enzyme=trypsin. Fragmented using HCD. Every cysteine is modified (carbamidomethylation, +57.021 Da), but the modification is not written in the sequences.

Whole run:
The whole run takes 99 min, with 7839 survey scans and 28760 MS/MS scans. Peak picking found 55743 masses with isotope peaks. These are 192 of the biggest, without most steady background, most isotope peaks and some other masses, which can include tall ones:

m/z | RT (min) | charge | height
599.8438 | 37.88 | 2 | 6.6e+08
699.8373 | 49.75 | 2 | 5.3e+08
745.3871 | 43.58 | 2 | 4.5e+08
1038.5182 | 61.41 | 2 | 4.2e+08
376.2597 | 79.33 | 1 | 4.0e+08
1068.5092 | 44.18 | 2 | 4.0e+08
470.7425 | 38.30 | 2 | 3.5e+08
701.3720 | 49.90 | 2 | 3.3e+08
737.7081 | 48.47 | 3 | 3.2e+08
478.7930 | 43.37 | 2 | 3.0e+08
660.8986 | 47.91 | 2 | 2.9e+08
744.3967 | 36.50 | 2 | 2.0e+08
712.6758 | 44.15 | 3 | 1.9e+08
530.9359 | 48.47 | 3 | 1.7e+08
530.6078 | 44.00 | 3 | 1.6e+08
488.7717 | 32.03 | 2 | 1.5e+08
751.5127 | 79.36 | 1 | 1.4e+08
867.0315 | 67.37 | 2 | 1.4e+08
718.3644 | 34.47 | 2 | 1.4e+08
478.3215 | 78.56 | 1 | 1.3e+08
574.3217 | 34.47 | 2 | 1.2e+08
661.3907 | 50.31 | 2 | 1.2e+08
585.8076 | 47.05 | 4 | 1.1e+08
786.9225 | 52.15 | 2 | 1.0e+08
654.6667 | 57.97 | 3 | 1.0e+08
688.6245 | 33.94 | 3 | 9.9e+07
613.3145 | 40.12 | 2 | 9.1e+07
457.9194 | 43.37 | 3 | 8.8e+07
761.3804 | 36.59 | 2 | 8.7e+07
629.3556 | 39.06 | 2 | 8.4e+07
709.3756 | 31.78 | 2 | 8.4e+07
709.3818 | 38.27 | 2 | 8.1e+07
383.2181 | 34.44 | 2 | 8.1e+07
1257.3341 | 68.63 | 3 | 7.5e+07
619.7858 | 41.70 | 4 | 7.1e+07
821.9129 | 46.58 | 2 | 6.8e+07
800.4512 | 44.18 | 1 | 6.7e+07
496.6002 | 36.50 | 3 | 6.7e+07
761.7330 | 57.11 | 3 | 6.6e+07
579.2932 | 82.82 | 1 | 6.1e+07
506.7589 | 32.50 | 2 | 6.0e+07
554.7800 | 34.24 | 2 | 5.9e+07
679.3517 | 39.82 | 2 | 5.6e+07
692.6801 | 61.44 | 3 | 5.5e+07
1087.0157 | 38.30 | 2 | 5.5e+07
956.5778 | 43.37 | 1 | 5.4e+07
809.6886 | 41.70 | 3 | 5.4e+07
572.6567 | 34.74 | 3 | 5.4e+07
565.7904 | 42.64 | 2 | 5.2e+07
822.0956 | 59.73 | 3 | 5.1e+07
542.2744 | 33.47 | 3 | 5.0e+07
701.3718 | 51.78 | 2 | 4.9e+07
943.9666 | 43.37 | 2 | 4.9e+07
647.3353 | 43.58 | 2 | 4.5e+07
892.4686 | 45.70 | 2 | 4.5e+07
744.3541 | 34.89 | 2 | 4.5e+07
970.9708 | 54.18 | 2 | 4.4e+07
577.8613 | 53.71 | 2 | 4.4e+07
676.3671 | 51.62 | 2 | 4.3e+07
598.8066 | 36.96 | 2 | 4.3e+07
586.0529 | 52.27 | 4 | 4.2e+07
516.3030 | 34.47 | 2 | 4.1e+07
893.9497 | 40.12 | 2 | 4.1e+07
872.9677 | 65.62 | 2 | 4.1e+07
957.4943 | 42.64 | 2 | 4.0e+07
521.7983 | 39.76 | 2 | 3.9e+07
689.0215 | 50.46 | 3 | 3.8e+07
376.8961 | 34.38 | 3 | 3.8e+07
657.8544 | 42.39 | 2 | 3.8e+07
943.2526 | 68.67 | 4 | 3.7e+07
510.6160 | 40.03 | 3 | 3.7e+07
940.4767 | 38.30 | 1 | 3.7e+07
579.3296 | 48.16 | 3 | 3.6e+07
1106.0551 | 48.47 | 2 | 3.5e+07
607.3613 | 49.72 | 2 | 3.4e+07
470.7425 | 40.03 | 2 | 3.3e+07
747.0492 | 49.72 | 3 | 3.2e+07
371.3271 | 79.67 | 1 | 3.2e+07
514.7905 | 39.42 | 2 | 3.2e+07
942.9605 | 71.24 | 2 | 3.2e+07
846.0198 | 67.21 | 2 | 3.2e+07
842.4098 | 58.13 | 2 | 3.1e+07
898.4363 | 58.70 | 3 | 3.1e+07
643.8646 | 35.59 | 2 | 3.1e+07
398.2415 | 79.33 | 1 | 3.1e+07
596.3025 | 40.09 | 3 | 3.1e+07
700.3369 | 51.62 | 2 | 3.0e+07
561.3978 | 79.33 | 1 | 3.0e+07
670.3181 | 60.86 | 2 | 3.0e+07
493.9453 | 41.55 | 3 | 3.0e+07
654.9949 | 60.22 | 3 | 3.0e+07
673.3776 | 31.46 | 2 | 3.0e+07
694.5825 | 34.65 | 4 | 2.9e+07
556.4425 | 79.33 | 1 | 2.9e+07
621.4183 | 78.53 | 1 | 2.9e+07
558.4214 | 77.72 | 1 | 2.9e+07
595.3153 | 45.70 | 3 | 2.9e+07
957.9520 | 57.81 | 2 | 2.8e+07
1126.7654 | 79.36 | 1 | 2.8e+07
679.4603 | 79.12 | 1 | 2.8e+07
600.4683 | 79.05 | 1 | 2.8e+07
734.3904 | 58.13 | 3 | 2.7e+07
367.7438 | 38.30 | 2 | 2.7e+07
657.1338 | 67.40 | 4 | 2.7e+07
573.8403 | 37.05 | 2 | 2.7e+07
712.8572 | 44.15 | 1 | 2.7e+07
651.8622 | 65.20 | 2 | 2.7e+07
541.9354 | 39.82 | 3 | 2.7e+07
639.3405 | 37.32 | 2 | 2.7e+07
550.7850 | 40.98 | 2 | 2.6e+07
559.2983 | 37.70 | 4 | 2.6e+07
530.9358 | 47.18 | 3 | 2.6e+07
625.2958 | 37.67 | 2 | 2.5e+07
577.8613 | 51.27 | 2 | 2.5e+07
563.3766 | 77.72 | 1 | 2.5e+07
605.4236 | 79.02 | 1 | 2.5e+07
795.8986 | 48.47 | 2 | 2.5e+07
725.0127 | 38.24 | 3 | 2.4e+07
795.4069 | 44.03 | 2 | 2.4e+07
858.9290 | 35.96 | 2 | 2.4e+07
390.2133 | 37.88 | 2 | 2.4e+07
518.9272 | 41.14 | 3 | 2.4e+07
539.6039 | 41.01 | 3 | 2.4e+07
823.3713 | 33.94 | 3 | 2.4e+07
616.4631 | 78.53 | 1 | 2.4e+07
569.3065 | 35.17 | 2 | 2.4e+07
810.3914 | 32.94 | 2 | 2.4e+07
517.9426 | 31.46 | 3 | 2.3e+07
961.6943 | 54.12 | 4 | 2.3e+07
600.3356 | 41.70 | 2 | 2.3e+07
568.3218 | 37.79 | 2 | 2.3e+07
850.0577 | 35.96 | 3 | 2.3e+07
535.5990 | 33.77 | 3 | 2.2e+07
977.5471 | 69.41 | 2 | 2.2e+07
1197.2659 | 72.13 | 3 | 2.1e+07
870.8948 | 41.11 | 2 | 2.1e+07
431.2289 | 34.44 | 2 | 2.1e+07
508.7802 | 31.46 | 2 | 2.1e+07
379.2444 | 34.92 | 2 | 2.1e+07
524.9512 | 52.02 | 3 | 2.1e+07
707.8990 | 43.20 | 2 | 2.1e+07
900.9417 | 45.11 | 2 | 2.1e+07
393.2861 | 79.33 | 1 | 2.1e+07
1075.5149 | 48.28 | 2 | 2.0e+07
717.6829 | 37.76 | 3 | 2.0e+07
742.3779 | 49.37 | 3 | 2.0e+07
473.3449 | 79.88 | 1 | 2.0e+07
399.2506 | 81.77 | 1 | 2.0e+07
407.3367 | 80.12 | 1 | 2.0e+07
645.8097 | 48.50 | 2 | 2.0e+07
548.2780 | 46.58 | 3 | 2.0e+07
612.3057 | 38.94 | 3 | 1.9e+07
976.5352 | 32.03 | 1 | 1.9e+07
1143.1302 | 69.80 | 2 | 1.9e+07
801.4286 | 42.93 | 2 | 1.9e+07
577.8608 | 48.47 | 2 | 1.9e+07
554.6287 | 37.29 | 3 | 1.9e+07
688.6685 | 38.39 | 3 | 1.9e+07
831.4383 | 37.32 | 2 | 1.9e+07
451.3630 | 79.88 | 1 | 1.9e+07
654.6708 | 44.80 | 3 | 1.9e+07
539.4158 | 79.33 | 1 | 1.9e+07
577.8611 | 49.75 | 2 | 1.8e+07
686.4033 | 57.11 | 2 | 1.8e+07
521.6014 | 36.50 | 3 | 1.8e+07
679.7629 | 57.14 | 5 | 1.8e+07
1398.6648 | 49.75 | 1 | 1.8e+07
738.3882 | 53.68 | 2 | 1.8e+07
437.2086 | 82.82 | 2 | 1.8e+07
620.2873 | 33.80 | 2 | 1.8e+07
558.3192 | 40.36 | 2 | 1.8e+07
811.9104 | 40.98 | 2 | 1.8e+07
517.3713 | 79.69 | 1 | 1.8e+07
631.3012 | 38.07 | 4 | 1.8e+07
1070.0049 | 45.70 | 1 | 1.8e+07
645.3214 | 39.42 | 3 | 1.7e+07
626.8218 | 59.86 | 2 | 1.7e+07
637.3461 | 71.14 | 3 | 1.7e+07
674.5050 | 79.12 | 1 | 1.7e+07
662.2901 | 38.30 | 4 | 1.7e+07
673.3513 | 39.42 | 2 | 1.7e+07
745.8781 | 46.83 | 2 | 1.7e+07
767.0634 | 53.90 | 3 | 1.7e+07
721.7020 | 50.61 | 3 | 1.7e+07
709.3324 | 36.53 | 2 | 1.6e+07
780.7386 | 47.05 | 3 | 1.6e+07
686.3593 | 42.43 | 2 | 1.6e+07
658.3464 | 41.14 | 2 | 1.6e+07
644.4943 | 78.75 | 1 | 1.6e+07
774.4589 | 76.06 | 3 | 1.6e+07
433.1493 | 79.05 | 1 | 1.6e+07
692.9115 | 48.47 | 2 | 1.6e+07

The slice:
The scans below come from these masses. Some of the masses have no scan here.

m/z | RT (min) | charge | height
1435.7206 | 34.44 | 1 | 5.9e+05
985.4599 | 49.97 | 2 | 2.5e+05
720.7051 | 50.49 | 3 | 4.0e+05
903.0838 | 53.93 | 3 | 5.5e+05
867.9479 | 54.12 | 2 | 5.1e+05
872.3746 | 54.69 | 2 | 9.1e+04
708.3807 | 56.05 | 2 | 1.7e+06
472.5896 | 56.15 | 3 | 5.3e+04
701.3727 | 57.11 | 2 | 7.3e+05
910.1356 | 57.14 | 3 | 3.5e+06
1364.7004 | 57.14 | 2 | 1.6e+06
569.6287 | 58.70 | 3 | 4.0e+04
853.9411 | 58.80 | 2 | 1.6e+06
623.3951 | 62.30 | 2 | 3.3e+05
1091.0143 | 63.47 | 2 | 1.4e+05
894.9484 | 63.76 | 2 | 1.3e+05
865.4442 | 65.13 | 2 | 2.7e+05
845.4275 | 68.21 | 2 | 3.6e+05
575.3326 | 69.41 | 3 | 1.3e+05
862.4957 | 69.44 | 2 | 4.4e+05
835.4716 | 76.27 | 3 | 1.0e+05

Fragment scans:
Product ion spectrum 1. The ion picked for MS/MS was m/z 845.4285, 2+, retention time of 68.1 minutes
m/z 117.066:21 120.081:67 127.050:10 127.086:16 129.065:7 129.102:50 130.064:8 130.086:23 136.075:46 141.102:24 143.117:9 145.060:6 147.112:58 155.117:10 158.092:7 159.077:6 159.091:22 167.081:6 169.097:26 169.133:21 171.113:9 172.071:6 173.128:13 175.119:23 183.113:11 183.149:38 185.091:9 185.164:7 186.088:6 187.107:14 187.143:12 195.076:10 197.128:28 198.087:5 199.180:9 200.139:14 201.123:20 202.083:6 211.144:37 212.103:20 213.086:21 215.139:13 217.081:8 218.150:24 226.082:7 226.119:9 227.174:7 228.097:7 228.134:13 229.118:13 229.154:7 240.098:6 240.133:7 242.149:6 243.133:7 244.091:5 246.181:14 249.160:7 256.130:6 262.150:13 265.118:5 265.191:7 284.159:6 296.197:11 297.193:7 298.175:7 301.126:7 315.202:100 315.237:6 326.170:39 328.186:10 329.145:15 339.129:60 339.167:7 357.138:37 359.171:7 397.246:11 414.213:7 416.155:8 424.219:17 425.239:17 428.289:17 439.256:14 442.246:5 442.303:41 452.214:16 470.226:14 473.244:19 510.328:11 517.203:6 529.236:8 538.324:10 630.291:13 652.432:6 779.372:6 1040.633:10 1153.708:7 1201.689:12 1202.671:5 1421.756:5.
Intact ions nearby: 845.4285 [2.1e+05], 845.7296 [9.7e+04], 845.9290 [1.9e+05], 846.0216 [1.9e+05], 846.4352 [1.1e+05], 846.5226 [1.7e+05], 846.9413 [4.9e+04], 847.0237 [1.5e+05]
Fragment assignments: 147.11 [y(1)] | 218.15 [y(2)] | 315.20 [y(3)] | 428.29 [y(4)] | 213.09 [b(2)] | 357.14 [b(4)] | 470.23 [b(5)] | 129.10 [y(1)-H2O] | 130.09 [y(1)-NH3] | 200.14 [y(2)-H2O] | 201.12 [y(2)-NH3] | 297.19 [y(3)-H2O] | 298.18 [y(3)-NH3] | 195.08 [b(2)-H2O] | 339.13 [b(4)-H2O] | 452.21 [b(5)-H2O] | 185.09 [a(2)] | 329.15 [a(4)] | 414.21 [internal WNL] | 416.16 [internal DWN] | 517.20 [internal TDWN] | 529.24 [internal DWNL] | 136.08 [imm(Y)] | 159.09 [imm(W)]
Assignment: (pyro)-QTGSLYTDWNLLPAK
Conf.: confident, 99%
Likely co-fragmented peptide: LPLDVISTLSPLPVVK (2+), giving 211.14 [b(2)] | 246.18 [y(2)] | 439.26 [b(4)] | 442.30 [y(4)] | 538.32 [b(5)] | 1040.63 [y(10)]

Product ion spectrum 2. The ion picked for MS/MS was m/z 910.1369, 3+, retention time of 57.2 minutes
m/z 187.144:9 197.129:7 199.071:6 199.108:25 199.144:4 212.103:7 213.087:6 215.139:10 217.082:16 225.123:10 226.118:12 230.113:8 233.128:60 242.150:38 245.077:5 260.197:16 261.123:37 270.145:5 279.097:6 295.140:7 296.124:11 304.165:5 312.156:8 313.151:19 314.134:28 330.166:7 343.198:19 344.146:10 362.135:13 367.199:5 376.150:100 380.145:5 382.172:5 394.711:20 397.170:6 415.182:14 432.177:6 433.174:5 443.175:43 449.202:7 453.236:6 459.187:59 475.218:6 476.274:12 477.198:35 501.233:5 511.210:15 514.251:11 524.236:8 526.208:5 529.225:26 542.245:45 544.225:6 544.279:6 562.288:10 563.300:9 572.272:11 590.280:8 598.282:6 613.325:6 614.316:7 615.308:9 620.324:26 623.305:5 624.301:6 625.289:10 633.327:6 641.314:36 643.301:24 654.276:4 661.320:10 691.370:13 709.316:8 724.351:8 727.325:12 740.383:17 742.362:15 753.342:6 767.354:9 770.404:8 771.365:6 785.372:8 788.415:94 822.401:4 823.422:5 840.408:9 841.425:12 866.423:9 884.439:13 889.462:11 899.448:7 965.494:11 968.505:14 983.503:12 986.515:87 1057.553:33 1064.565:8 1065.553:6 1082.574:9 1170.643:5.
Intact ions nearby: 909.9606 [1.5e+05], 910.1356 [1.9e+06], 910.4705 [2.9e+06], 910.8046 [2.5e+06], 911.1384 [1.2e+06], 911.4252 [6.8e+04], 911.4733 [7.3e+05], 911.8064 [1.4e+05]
Fragment assignments: 260.20 [y(2)] | 476.27 [y(4)] | 563.30 [y(5)] | 620.32 [y(6)] | 788.42 [y(8)] | 394.71 [y(8)++] | 889.46 [y(9)] | 986.52 [y(10)] | 1057.55 [y(11)] | 1170.64 [y(12)] | 242.15 [b(2)] | 343.20 [b(3)] | 785.37 [b(7)] | 884.44 [b(8)] | 983.50 [b(9)] | 1082.57 [b(10)] | 770.40 [y(8)-H2O] | 968.51 [y(10)-H2O] | 225.12 [b(2)-NH3] | 767.35 [b(7)-H2O] | 866.42 [b(8)-H2O] | 965.49 [b(9)-H2O] | 1064.57 [b(10)-H2O] | 1065.55 [b(10)-NH3] | 226.12 [internal PAG] | 270.15 [internal APT] | 296.12 [internal PTD-H2O] | 312.16 [internal DTL-H2O] | 313.15 [internal PAGS] | 314.13 [internal PTD] | 330.17 [internal DTL] | 344.15 [internal DEV] | 362.14 [internal YDT-H2O] | 367.20 [internal APTP] | 376.15 [internal PYD] | 380.15 [internal YDT] | 415.18 [internal TPTD] | 443.18 [internal PTDE] | 475.22 [internal VPYD] | 477.20 [internal PYDT] | 529.23 [internal PAGSSE] | 542.25 [internal PTDEV] | 590.28 [internal PYDTL] | 641.31 [internal PTDEVV] | 661.32 [internal PYDTLA]
Assignment: IQTPTDEVVVPYDTLAPTPAGSSEIK
Conf.: confident, 99%

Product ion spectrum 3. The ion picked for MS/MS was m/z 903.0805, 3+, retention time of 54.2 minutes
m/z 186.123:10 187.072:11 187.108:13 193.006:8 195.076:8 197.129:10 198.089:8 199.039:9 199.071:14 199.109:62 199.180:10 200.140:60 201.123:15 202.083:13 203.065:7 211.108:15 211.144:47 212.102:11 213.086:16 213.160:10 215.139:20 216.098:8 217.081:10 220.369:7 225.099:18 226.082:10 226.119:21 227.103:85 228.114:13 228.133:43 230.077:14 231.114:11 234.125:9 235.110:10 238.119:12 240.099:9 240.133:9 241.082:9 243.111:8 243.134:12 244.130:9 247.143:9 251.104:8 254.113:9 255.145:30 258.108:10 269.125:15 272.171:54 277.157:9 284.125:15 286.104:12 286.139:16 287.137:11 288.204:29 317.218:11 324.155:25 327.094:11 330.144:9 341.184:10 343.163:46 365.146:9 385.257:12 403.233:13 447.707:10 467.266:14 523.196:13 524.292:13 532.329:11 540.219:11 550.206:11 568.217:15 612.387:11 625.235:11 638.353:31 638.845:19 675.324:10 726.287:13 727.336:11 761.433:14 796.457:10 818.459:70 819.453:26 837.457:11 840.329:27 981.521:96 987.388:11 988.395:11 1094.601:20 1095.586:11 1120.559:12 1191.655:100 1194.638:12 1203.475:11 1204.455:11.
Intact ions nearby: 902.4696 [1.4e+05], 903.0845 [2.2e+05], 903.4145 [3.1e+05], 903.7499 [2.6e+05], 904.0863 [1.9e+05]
Fragment assignments: 272.17 [y(2)] | 385.26 [y(3)] | 532.33 [y(4)] | 761.43 [y(6)] | 818.46 [y(7)] | 981.52 [y(8)] | 1094.60 [y(9)] | 1191.66 [y(10)] | 230.08 [b(2)] | 568.22 [b(5)] | 625.24 [b(6)] | 726.29 [b(7)] | 840.33 [b(8)] | 987.39 [b(9)] | 1203.48 [b(11)] | 255.15 [y(2)-NH3] | 327.09 [b(3)-NH3] | 550.21 [b(5)-H2O] | 202.08 [a(2)] | 540.22 [a(5)] | 269.13 [internal GTQ-H2O] | 287.14 [internal GTQ] | 324.16 [internal PEP] | 988.40 [b(9) 13C]
Assignment: NDNSHGTNFTDSPEPIYGTQFLPR
Conf.: confident, 99%

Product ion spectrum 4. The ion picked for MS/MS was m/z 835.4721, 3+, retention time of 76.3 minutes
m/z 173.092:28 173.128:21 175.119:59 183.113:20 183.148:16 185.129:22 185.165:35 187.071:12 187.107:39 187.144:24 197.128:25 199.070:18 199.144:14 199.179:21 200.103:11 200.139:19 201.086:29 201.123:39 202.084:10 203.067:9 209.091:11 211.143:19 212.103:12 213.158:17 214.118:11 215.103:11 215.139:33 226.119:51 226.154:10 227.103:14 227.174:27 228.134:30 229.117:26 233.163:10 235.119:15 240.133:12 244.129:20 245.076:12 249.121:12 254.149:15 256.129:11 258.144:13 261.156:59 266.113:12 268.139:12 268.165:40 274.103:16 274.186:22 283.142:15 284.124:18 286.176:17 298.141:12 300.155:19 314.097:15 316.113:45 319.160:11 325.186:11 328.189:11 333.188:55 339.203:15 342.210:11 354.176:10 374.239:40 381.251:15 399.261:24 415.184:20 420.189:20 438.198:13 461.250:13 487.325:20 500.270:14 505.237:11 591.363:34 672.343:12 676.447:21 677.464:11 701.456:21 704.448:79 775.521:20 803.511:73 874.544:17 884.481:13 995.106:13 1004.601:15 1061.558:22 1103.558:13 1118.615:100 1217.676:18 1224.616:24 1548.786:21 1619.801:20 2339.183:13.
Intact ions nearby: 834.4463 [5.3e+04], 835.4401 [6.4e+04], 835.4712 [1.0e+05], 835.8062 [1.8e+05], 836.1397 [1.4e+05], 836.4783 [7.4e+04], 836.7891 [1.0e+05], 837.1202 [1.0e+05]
Fragment assignments: 261.16 [y(2)] | 374.24 [y(3)] | 487.33 [y(4)] | 701.46 [y(6)] | 268.14 [b(2)] | 591.36 [b(5)] | 704.45 [b(6)] | 803.51 [b(7)] | 874.54 [b(8)] | 1118.62 [b(10)] | 1217.68 [b(11)] | 1548.79 [b(14)] | 1619.80 [b(15)] | 244.13 [y(2)-NH3] | 461.25 [b(4)-NH3] | 676.45 [a(6)] | 775.52 [a(7)] | 268.17 [internal LAT-H2O] | 274.10 [internal SDA] | 286.18 [internal LAT] | 300.16 [internal VAE] | 316.11 [internal AED] | 399.26 [internal LATL] | 415.18 [internal VAED]
Assignment: Q(-nh3)RPLLIVAEDVESDALATLILNK
Conf.: likely, 70%

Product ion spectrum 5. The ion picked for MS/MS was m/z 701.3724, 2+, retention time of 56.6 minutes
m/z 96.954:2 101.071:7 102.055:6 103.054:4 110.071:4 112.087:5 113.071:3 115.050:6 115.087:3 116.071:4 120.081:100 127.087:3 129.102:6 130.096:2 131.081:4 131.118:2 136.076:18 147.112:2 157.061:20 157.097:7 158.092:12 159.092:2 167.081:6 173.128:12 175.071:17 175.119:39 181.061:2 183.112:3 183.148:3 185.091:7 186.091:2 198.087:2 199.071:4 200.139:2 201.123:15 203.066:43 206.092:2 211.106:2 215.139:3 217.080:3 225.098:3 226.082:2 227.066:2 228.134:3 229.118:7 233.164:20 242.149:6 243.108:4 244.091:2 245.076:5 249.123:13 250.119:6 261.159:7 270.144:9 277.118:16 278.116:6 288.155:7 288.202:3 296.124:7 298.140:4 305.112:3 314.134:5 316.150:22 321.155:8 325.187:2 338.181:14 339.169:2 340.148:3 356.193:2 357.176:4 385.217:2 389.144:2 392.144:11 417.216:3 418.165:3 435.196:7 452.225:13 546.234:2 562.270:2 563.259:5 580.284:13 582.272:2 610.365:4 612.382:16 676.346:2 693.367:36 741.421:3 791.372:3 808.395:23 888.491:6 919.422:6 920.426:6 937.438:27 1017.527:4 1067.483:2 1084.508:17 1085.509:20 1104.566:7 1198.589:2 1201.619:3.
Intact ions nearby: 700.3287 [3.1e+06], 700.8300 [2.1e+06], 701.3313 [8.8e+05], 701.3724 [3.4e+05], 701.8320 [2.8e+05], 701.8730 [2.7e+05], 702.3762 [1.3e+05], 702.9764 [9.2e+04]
Fragment assignments: 175.12 [y(1)] | 288.20 [y(2)] | 612.38 [y(5)] | 741.42 [y(6)] | 888.49 [y(7)] | 1017.53 [y(8)] | 1104.57 [y(9)] | 1201.62 [y(10)] | 201.12 [b(2)] | 158.09 [y(1)-NH3] | 385.22 [y(3)-NH3] | 183.11 [b(2)-H2O] | 173.13 [a(2)] | 296.12 [internal PSE-H2O] | 314.13 [internal PSE] | 325.19 [internal PIN] | 102.06 [imm(E)] | 112.09 [imm(R-NH3)] | 120.08 [imm(F)]
Assignment: SLPSEFEPINLR
Conf.: confident, 99%
Likely co-fragmented peptide: SDLFENLQNYR (2+), giving 203.07 [b(2)] | 316.15 [b(3)] | 338.18 [y(2)] | 452.23 [y(3)] | 580.28 [y(4)] | 693.37 [y(5)]

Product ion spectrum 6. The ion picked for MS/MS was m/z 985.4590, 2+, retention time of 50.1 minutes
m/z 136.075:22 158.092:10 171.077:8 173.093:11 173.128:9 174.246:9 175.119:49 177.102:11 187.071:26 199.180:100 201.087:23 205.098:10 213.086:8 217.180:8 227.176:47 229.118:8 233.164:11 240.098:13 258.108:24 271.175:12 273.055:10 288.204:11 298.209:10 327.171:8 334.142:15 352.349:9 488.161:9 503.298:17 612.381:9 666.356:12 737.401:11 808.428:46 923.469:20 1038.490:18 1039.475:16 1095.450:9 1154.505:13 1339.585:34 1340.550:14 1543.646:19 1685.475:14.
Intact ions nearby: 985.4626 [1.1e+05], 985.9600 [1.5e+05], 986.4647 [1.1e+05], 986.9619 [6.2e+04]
Fragment assignments: 175.12 [y(1)] | 288.20 [y(2)] | 503.30 [y(4)] | 666.36 [y(5)] | 737.40 [y(6)] | 808.43 [y(7)] | 923.47 [y(8)] | 1038.49 [y(9)] | 1339.59 [y(12)] | 1543.65 [y(14)] | 227.18 [b(2)] | 298.21 [b(3)] | 158.09 [y(1)-NH3] | 271.18 [y(2)-NH3] | 199.18 [a(2)] | 173.09 [internal AE-CO] | 177.10 [internal GF-CO] | 187.07 [internal EG] | 201.09 [internal AE] | 205.10 [internal GF] | 240.10 [internal AEG-H2O] | 258.11 [internal AEG] | 334.14 [internal EGF] | 136.08 [imm(Y)]
Assignment: LIAEGFGEDDDAAYSQLR
Conf.: confident, 99%

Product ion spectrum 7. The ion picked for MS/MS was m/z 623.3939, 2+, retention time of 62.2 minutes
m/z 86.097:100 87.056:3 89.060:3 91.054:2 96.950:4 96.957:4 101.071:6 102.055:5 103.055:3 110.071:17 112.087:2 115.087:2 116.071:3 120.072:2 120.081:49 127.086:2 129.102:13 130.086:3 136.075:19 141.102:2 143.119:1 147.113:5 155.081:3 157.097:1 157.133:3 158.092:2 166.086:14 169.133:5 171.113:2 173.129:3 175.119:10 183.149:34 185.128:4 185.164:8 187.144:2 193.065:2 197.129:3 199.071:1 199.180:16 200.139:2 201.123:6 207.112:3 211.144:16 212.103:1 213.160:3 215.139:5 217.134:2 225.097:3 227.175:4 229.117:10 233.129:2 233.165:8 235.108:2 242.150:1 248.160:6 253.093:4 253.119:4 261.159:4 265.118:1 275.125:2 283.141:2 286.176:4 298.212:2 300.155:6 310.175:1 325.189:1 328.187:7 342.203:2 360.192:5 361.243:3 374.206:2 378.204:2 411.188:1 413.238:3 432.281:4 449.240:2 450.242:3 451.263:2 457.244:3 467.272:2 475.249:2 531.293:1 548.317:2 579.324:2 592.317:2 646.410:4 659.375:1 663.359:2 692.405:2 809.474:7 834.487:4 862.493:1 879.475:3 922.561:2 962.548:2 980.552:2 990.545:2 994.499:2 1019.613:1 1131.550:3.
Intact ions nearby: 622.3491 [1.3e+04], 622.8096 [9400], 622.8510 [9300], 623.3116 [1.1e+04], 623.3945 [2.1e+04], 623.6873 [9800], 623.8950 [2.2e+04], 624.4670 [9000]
Fragment assignments: 147.11 [y(1)] | 248.16 [y(2)] | 361.24 [y(3)] | 432.28 [y(4)] | 646.41 [y(6)] | 809.47 [y(7)] | 922.56 [y(8)] | 1019.61 [y(9)] | 227.18 [b(2)] | 129.10 [y(1)-H2O] | 130.09 [y(1)-NH3] | 199.18 [a(2)] | 286.18 [internal TLA] | 298.21 [internal LAL] | 360.19 [internal LYT-H2O] | 374.21 [internal PLY] | 378.20 [internal LYT] | 449.24 [internal YTLA] | 659.38 [internal PLYTLA] | 86.10 [imm(L/I)] | 136.08 [imm(Y)]
Assignment: LLPLYTLALTK
Conf.: confident, 99%

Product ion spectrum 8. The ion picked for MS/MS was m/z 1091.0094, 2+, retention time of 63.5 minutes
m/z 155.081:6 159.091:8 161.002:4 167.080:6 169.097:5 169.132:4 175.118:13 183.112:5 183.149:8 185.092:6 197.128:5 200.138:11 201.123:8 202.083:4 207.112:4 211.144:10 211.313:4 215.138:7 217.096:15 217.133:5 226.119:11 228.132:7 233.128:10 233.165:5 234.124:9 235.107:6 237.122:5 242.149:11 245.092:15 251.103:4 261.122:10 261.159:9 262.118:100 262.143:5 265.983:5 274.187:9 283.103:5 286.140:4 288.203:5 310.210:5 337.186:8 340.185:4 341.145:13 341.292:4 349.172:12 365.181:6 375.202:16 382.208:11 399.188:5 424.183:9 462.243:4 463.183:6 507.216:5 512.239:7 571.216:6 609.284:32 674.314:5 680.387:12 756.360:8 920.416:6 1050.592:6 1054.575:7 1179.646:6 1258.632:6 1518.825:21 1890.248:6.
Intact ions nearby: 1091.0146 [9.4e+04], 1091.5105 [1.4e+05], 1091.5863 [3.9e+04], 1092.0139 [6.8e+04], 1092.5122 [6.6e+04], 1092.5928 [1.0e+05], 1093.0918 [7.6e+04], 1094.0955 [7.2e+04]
Fragment assignments: 262.14 [y(2)] | 349.17 [y(3)] | 512.24 [y(4)] | 609.28 [y(5)] | 756.36 [y(6)] | 262.12 [b(2)] | 375.20 [b(3)] | 245.09 [b(2)-NH3] | 234.12 [a(2)] | 226.12 [internal PGA] | 341.15 [internal PGAD] | 463.18 [internal PYSD]
Assignment: FNIVSPGADM(ox)TIYFPYSDK
Conf.: possible, 60%
Not ruled out: FNIVSP(ox)GADMTIYFPYSDK [unlikely, 30%]

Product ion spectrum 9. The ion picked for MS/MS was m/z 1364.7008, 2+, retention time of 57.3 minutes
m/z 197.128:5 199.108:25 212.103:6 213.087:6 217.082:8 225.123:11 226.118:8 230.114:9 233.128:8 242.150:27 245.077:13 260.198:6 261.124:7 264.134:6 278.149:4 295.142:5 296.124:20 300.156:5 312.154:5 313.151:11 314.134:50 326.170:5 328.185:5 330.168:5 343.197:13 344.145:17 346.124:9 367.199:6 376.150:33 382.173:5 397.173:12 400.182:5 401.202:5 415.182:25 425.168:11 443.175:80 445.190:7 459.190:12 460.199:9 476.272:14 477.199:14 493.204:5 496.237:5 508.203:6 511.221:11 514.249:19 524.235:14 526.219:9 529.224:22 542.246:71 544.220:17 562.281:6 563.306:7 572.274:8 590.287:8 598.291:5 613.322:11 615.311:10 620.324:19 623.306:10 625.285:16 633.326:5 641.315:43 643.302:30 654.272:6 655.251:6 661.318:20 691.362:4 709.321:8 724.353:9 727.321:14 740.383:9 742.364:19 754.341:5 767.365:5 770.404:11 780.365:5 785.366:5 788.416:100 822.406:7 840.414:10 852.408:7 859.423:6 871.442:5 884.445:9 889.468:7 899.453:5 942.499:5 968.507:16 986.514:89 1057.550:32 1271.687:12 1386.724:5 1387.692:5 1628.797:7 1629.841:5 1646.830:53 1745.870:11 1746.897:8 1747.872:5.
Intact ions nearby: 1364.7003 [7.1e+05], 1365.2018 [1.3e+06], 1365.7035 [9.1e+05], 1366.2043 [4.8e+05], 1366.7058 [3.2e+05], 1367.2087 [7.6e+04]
The same neutral mass as scan 2, at another charge and at about the same time. Shared peaks include that scan's y(2), y(4), y(5), y(6), y(8), y(9), y(10) and y(11).
Fragment assignments: 260.20 [y(2)] | 476.27 [y(4)] | 563.31 [y(5)] | 620.32 [y(6)] | 691.36 [y(7)] | 788.42 [y(8)] | 889.47 [y(9)] | 986.51 [y(10)] | 1057.55 [y(11)] | 1271.69 [y(13)] | 1386.72 [y(14)] | 1646.83 [y(16)] | 1745.87 [y(17)] | 242.15 [b(2)] | 343.20 [b(3)] | 785.37 [b(7)] | 884.45 [b(8)] | 770.40 [y(8)-H2O] | 871.44 [y(9)-H2O] | 968.51 [y(10)-H2O] | 1628.80 [y(16)-H2O] | 225.12 [b(2)-NH3] | 326.17 [b(3)-NH3] | 767.37 [b(7)-H2O] | 226.12 [internal PAG] | 296.12 [internal PTD-H2O] | 300.16 [internal TPT] | 312.15 [internal DTL-H2O] | 313.15 [internal PAGS] | 314.13 [internal PTD] | 328.19 [internal EVV] | 330.17 [internal DTL] | 344.15 [internal DEV] | 346.12 [internal TDE] | 367.20 [internal APTP] | 376.15 [internal PYD] | 400.18 [internal PAGSS] | 401.20 [internal DTLA] | 415.18 [internal TPTD] | 443.18 [internal PTDE] | 477.20 [internal PYDT] | 529.22 [internal PAGSSE] | 542.25 [internal PTDEV] | 641.32 [internal PTDEVV] | 661.32 [internal PYDTLA]
Assignment: IQTPTDEVVVPYDTLAPTPAGSSEIK
Conf.: confident, 99%

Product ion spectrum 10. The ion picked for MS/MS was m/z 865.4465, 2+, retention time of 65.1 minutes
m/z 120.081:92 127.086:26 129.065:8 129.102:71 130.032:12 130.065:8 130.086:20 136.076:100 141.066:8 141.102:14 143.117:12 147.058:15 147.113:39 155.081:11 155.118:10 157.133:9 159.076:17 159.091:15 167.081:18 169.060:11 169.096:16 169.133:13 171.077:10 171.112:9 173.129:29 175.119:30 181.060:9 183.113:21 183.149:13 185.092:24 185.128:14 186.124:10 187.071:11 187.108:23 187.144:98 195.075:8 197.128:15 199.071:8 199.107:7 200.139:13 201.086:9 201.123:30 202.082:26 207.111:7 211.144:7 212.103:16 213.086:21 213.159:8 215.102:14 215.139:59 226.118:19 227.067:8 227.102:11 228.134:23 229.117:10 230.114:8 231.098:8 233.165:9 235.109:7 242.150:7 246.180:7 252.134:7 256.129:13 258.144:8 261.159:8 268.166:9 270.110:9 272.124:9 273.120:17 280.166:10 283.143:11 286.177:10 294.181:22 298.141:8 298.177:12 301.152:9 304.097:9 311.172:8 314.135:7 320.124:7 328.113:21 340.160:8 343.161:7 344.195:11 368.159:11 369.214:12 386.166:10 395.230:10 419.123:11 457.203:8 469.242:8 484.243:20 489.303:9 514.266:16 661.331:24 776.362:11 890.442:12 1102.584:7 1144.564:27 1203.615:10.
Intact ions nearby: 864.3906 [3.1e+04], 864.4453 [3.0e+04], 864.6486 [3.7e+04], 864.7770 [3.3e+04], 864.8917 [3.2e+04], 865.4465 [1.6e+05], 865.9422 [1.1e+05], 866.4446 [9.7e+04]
Fragment assignments: 147.11 [y(1)] | 294.18 [y(2)] | 514.27 [y(4)] | 661.33 [y(5)] | 776.36 [y(6)] | 1144.56 [y(10)] | 215.14 [b(2)] | 286.18 [b(3)] | 129.10 [y(1)-H2O] | 130.09 [y(1)-NH3] | 197.13 [b(2)-H2O] | 268.17 [b(3)-H2O] | 469.24 [b(5)-H2O] | 187.14 [a(2)] | 273.12 [internal ASN] | 280.17 [internal PSL-H2O] | 298.18 [internal PSL] | 301.15 [internal SNV] | 311.17 [internal NVP] | 320.12 [internal DFG] | 368.16 [internal FGY] | 369.21 [internal PSLA] | 484.24 [internal PSLAD] | 120.08 [imm(F)] | 136.08 [imm(Y)]
Assignment: TLASNVPSLADFGYFK
Conf.: confident, 99%

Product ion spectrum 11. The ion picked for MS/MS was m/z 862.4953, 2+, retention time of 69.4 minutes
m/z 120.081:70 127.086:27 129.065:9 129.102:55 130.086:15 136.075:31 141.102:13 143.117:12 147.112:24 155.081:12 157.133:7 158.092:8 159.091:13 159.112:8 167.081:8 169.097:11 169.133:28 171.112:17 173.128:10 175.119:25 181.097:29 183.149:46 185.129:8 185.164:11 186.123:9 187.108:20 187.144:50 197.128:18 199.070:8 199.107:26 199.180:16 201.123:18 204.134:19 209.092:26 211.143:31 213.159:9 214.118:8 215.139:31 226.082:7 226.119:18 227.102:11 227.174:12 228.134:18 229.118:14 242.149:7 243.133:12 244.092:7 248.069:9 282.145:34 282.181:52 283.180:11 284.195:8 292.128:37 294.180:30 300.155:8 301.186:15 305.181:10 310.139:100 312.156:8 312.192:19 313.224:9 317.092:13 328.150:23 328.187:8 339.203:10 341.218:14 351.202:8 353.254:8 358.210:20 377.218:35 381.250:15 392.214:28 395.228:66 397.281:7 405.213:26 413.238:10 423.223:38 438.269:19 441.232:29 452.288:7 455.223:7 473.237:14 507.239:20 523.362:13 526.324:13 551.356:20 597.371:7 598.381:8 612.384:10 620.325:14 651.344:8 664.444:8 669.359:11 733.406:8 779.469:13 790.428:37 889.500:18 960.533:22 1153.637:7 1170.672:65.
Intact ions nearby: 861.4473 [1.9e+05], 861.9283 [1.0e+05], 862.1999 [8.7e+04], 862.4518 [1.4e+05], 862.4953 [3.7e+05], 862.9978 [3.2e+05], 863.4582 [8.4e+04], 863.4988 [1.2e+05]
Fragment assignments: 147.11 [y(1)] | 204.13 [y(2)] | 305.18 [y(3)] | 392.21 [y(4)] | 507.24 [y(5)] | 620.33 [y(6)] | 733.41 [y(7)] | 790.43 [y(8)] | 889.50 [y(9)] | 960.53 [y(10)] | 1170.67 [y(12)] | 227.10 [b(2)] | 328.15 [b(3)] | 441.23 [b(4)] | 129.10 [y(1)-H2O] | 130.09 [y(1)-NH3] | 186.12 [y(2)-H2O] | 187.11 [y(2)-NH3] | 1153.64 [y(12)-NH3] | 209.09 [b(2)-H2O] | 310.14 [b(3)-H2O] | 423.22 [b(4)-H2O] | 199.11 [a(2)] | 300.16 [a(3)] | 413.24 [a(4)] | 228.13 [internal AVG] | 282.18 [internal PIA] | 284.20 [internal IAV] | 294.18 [internal PTL-H2O] | 312.19 [internal PTL] | 341.22 [internal IAVG] | 381.25 [internal PIAV] | 438.27 [internal PIAVG] | 551.36 [internal PIAVGL]
Assignment: EPTLIPIAVGLLDSTGK
Conf.: confident, 99%

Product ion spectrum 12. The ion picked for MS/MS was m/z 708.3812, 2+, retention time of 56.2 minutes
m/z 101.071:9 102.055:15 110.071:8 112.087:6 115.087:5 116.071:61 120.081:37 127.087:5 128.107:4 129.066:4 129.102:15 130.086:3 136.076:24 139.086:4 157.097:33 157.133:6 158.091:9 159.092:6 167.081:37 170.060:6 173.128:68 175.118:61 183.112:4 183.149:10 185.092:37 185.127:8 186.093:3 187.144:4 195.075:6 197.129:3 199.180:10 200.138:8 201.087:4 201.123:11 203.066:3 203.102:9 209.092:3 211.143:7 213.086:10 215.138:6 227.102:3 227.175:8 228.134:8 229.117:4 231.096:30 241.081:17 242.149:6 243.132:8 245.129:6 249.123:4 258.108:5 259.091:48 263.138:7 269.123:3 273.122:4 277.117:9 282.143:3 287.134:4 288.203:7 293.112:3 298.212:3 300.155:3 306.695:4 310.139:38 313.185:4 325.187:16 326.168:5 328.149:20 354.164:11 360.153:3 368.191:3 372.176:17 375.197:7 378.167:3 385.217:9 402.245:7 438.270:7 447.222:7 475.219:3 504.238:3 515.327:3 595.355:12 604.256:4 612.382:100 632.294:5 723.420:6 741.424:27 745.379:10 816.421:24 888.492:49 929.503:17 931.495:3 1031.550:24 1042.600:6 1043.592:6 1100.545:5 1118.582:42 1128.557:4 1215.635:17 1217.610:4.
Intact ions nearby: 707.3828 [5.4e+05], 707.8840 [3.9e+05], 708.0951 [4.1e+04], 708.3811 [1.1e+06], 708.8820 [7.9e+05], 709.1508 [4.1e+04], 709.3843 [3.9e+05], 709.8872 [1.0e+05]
Compared with scan 5, this peptide measures about 14.02 Da heavier. Shared peaks include scan 5's b(2), y(1), y(2), y(5), y(6) and y(7). Moved by the same mass: that scan's y(8) to 1031.55, y(9) to 1118.58, y(10) to 1215.64.
Fragment assignments: 175.12 [y(1)] | 288.20 [y(2)] | 402.25 [y(3)] | 515.33 [y(4)] | 612.38 [y(5)] | 741.42 [y(6)] | 888.49 [y(7)] | 1031.55 [y(8)] | 1118.58 [y(9)] | 1215.64 [y(10)] | 201.12 [b(2)] | 1128.56 [b(10)] | 158.09 [y(1)-NH3] | 385.22 [y(3)-NH3] | 595.36 [y(5)-NH3] | 723.42 [y(6)-H2O] | 183.11 [b(2)-H2O] | 173.13 [a(2)] | 310.14 [internal PSE(me)-H2O] | 325.19 [internal PIN] | 328.15 [internal PSE(me)] | 360.15 [internal SE(me)F-H2O] | 378.17 [internal SE(me)F] | 438.27 [internal PINL] | 475.22 [internal PSE(me)F] | 604.26 [internal PSE(me)FE] | 102.06 [imm(E)] | 112.09 [imm(R-NH3)] | 120.08 [imm(F)]
Assignment: SLPSE(me)FEPINLR
Conf.: probable, 90%

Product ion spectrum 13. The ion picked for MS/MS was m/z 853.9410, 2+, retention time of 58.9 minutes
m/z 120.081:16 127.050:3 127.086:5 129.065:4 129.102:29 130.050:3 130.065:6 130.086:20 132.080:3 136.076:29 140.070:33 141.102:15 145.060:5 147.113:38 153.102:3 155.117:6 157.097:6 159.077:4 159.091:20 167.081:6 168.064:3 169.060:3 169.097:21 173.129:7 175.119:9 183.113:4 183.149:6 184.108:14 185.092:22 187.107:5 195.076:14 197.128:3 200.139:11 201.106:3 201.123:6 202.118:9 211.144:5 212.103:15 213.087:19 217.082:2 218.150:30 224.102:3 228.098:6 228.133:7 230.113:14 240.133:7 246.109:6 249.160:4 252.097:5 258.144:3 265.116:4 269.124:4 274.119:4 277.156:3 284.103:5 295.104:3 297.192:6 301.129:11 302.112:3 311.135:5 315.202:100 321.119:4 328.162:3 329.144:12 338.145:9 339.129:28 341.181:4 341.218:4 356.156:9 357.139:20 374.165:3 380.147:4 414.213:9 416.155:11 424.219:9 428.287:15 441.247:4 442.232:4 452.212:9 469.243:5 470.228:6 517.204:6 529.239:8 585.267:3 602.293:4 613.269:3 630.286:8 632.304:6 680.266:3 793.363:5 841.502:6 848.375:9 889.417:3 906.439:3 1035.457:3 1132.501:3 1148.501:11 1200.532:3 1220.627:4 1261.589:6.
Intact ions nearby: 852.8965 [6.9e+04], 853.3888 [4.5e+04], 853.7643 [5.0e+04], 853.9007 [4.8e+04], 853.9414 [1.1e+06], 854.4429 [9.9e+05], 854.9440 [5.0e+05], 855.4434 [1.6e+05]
Relative to scan 1, this peptide measures about 17.03 Da heavier. Shared peaks include that scan's y(1), y(2), y(3) and y(4). Moved by the same mass: scan 1's b(2) to 230.11, b(4) to 374.17.
Fragment assignments: 147.11 [y(1)] | 218.15 [y(2)] | 315.20 [y(3)] | 428.29 [y(4)] | 1220.63 [y(10)] | 230.11 [b(2)] | 374.17 [b(4)] | 129.10 [y(1)-H2O] | 130.09 [y(1)-NH3] | 200.14 [y(2)-H2O] | 201.12 [y(2)-NH3] | 297.19 [y(3)-H2O] | 212.10 [b(2)-H2O] | 213.09 [b(2)-NH3] | 269.12 [b(3)-H2O] | 356.16 [b(4)-H2O] | 357.14 [b(4)-NH3] | 469.24 [b(5)-H2O] | 470.23 [b(5)-NH3] | 632.30 [b(6)-H2O] | 848.38 [b(8)-H2O] | 1148.50 [b(10)-H2O] | 1261.59 [b(11)-H2O] | 202.12 [a(2)] | 127.05 [internal GS-H2O] | 141.10 [internal PA-CO] | 145.06 [internal GS] | 159.08 [internal TG] | 169.10 [internal PA] | 183.15 [internal LP-CO] | 211.14 [internal LP] | 217.08 [internal TD] | 228.10 [internal TGS-H2O] | 228.13 [internal NL] | 240.13 [internal GSL-H2O] | 246.11 [internal TGS] | 249.16 [internal LY-CO] | 258.14 [internal GSL] | 265.12 [internal YT] | 274.12 [internal DW-CO] | 277.16 [internal LY] | 301.13 [internal WN] | 302.11 [internal DW] | 341.22 [internal NLL] | 380.15 [internal YTD] | 414.21 [internal WNL] | 416.16 [internal DWN] | 517.20 [internal TDWN] | 529.24 [internal DWNL] | 136.08 [imm(Y)] | 159.09 [imm(W)]
Assignment: QTGSLYTDWNLLPAK
Conf.: confident, 99%

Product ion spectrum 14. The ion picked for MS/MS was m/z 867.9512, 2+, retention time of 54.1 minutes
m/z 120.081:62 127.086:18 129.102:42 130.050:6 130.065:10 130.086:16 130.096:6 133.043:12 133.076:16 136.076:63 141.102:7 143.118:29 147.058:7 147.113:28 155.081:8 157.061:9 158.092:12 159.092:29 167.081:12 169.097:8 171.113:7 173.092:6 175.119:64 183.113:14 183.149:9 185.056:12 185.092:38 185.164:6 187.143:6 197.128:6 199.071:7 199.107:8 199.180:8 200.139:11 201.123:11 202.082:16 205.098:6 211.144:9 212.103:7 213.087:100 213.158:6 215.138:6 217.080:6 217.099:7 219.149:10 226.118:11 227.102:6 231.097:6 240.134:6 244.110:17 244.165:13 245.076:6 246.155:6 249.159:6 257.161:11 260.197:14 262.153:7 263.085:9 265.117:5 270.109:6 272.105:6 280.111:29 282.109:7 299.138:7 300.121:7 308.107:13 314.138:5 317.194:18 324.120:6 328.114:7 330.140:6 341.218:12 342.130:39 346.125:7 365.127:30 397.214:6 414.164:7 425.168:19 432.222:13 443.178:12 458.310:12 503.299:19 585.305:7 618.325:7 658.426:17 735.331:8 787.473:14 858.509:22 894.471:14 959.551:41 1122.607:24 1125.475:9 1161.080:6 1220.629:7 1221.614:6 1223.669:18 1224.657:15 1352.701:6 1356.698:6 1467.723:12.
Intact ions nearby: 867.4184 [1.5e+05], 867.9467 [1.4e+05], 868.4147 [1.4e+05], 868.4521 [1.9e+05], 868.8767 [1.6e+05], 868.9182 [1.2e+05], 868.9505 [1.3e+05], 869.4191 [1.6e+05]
Fragment assignments: 175.12 [y(1)] | 458.31 [y(4)] | 658.43 [y(6)] | 787.47 [y(7)] | 858.51 [y(8)] | 959.55 [y(9)] | 1122.61 [y(10)] | 1223.67 [y(11)] | 1352.70 [y(12)] | 1467.72 [y(13)] | 171.11 [b(2)] | 158.09 [y(1)-NH3] | 257.16 [y(2)-NH3] | 143.12 [a(2)] | 324.12 [internal PDE-H2O] | 328.11 [internal DET-H2O] | 342.13 [internal PDE] | 346.13 [internal DET] | 443.18 [internal PDET] | 136.08 [imm(Y)]
Assignment: GLPDETYTAESIALVR
Conf.: confident, 99%

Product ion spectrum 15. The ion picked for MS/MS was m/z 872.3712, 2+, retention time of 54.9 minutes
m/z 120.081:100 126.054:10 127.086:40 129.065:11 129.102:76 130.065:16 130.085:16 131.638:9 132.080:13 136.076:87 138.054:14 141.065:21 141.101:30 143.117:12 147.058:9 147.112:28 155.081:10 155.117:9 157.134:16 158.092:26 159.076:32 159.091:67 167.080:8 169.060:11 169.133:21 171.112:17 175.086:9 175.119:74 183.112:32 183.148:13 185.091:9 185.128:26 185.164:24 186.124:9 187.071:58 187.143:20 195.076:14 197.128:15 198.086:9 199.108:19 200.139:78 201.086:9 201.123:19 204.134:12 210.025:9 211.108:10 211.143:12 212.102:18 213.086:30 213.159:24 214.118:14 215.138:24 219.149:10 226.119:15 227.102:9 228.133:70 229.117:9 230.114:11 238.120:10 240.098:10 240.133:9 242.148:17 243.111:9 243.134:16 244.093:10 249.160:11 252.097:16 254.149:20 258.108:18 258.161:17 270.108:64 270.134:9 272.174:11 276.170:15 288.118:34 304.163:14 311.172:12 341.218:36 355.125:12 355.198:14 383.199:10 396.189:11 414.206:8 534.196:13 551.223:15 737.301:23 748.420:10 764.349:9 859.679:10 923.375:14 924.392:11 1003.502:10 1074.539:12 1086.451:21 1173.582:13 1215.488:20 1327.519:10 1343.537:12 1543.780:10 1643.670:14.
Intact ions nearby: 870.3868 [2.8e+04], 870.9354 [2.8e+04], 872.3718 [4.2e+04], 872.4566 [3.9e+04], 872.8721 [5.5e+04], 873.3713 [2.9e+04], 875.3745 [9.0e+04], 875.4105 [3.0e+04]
Fragment assignments: 175.12 [y(1)] | 304.16 [y(2)] | 551.22 [y(4)] | 737.30 [y(5)] | 923.38 [y(6)] | 1086.45 [y(7)] | 1215.49 [y(8)] | 1343.54 [y(9)] | 187.07 [b(2)] | 288.12 [b(3)] | 158.09 [y(1)-NH3] | 534.20 [y(4)-NH3] | 169.06 [b(2)-H2O] | 270.11 [b(3)-H2O] | 159.08 [a(2)] | 136.08 [imm(Y)] | 159.09 [imm(W)]
Assignment: GETLQEYWWCSER
Conf.: confident, 99%

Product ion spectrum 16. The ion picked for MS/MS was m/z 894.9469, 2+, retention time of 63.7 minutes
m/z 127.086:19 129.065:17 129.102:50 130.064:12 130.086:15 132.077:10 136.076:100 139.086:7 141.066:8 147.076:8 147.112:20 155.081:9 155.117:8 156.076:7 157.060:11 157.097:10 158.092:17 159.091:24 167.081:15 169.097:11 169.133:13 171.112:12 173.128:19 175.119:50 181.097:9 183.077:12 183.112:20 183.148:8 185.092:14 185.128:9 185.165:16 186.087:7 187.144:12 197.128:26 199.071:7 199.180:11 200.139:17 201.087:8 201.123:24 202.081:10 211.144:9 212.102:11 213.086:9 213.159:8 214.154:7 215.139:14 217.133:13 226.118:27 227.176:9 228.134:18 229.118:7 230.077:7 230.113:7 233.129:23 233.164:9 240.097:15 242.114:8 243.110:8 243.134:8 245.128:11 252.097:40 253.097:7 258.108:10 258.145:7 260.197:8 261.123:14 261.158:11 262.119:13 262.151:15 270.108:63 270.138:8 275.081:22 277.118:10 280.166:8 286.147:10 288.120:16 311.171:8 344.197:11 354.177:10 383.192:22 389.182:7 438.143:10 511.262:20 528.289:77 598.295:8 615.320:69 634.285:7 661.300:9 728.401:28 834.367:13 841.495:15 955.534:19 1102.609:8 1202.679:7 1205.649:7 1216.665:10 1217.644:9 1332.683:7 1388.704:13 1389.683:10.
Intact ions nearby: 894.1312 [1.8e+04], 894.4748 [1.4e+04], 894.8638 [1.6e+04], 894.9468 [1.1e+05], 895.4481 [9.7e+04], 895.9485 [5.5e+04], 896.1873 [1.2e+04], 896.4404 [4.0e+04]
Fragment assignments: 175.12 [y(1)] | 528.29 [y(4)] | 615.32 [y(5)] | 728.40 [y(6)] | 841.50 [y(7)] | 955.53 [y(8)] | 1102.61 [y(9)] | 1216.67 [y(10)] | 1388.70 [y(12)] | 201.09 [b(2)] | 288.12 [b(3)] | 834.37 [b(8)] | 158.09 [y(1)-NH3] | 286.15 [y(2)-NH3] | 511.26 [y(4)-NH3] | 598.30 [y(5)-NH3] | 183.08 [b(2)-H2O] | 270.11 [b(3)-H2O] | 383.19 [b(4)-H2O] | 258.15 [internal SLG] | 354.18 [internal PQQ]
Assignment: (ac)-ASSLGDNFNLLSPQQR
Conf.: confident, 99%

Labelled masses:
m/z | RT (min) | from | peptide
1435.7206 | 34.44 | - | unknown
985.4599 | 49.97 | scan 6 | LIAEGFGEDDDAAYSQLR
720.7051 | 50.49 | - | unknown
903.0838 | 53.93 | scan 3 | NDNSHGTNFTDSPEPIYGTQFLPR
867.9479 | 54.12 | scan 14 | GLPDETYTAESIALVR
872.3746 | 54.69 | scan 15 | GETLQEYWWCSER
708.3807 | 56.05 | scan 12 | SLPSE(me)FEPINLR
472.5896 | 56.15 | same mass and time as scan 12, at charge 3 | SLPSE(me)FEPINLR
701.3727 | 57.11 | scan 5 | SLPSEFEPINLR
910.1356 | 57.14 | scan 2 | IQTPTDEVVVPYDTLAPTPAGSSEIK
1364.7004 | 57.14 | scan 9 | IQTPTDEVVVPYDTLAPTPAGSSEIK
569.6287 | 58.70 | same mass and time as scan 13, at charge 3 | QTGSLYTDWNLLPAK
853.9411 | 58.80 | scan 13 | QTGSLYTDWNLLPAK
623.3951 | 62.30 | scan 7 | LLPLYTLALTK
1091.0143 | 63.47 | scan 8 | FNIVSPGADM(ox)TIYFPYSDK (site uncertain)
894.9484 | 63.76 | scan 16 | (ac)-ASSLGDNFNLLSPQQR
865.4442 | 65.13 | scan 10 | TLASNVPSLADFGYFK
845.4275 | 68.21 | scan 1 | (pyro)-QTGSLYTDWNLLPAK
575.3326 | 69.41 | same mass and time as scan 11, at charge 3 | EPTLIPIAVGLLDSTGK
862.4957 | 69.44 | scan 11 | EPTLIPIAVGLLDSTGK
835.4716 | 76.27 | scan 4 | Q(-nh3)RPLLIVAEDVESDALATLILNK (uncertain)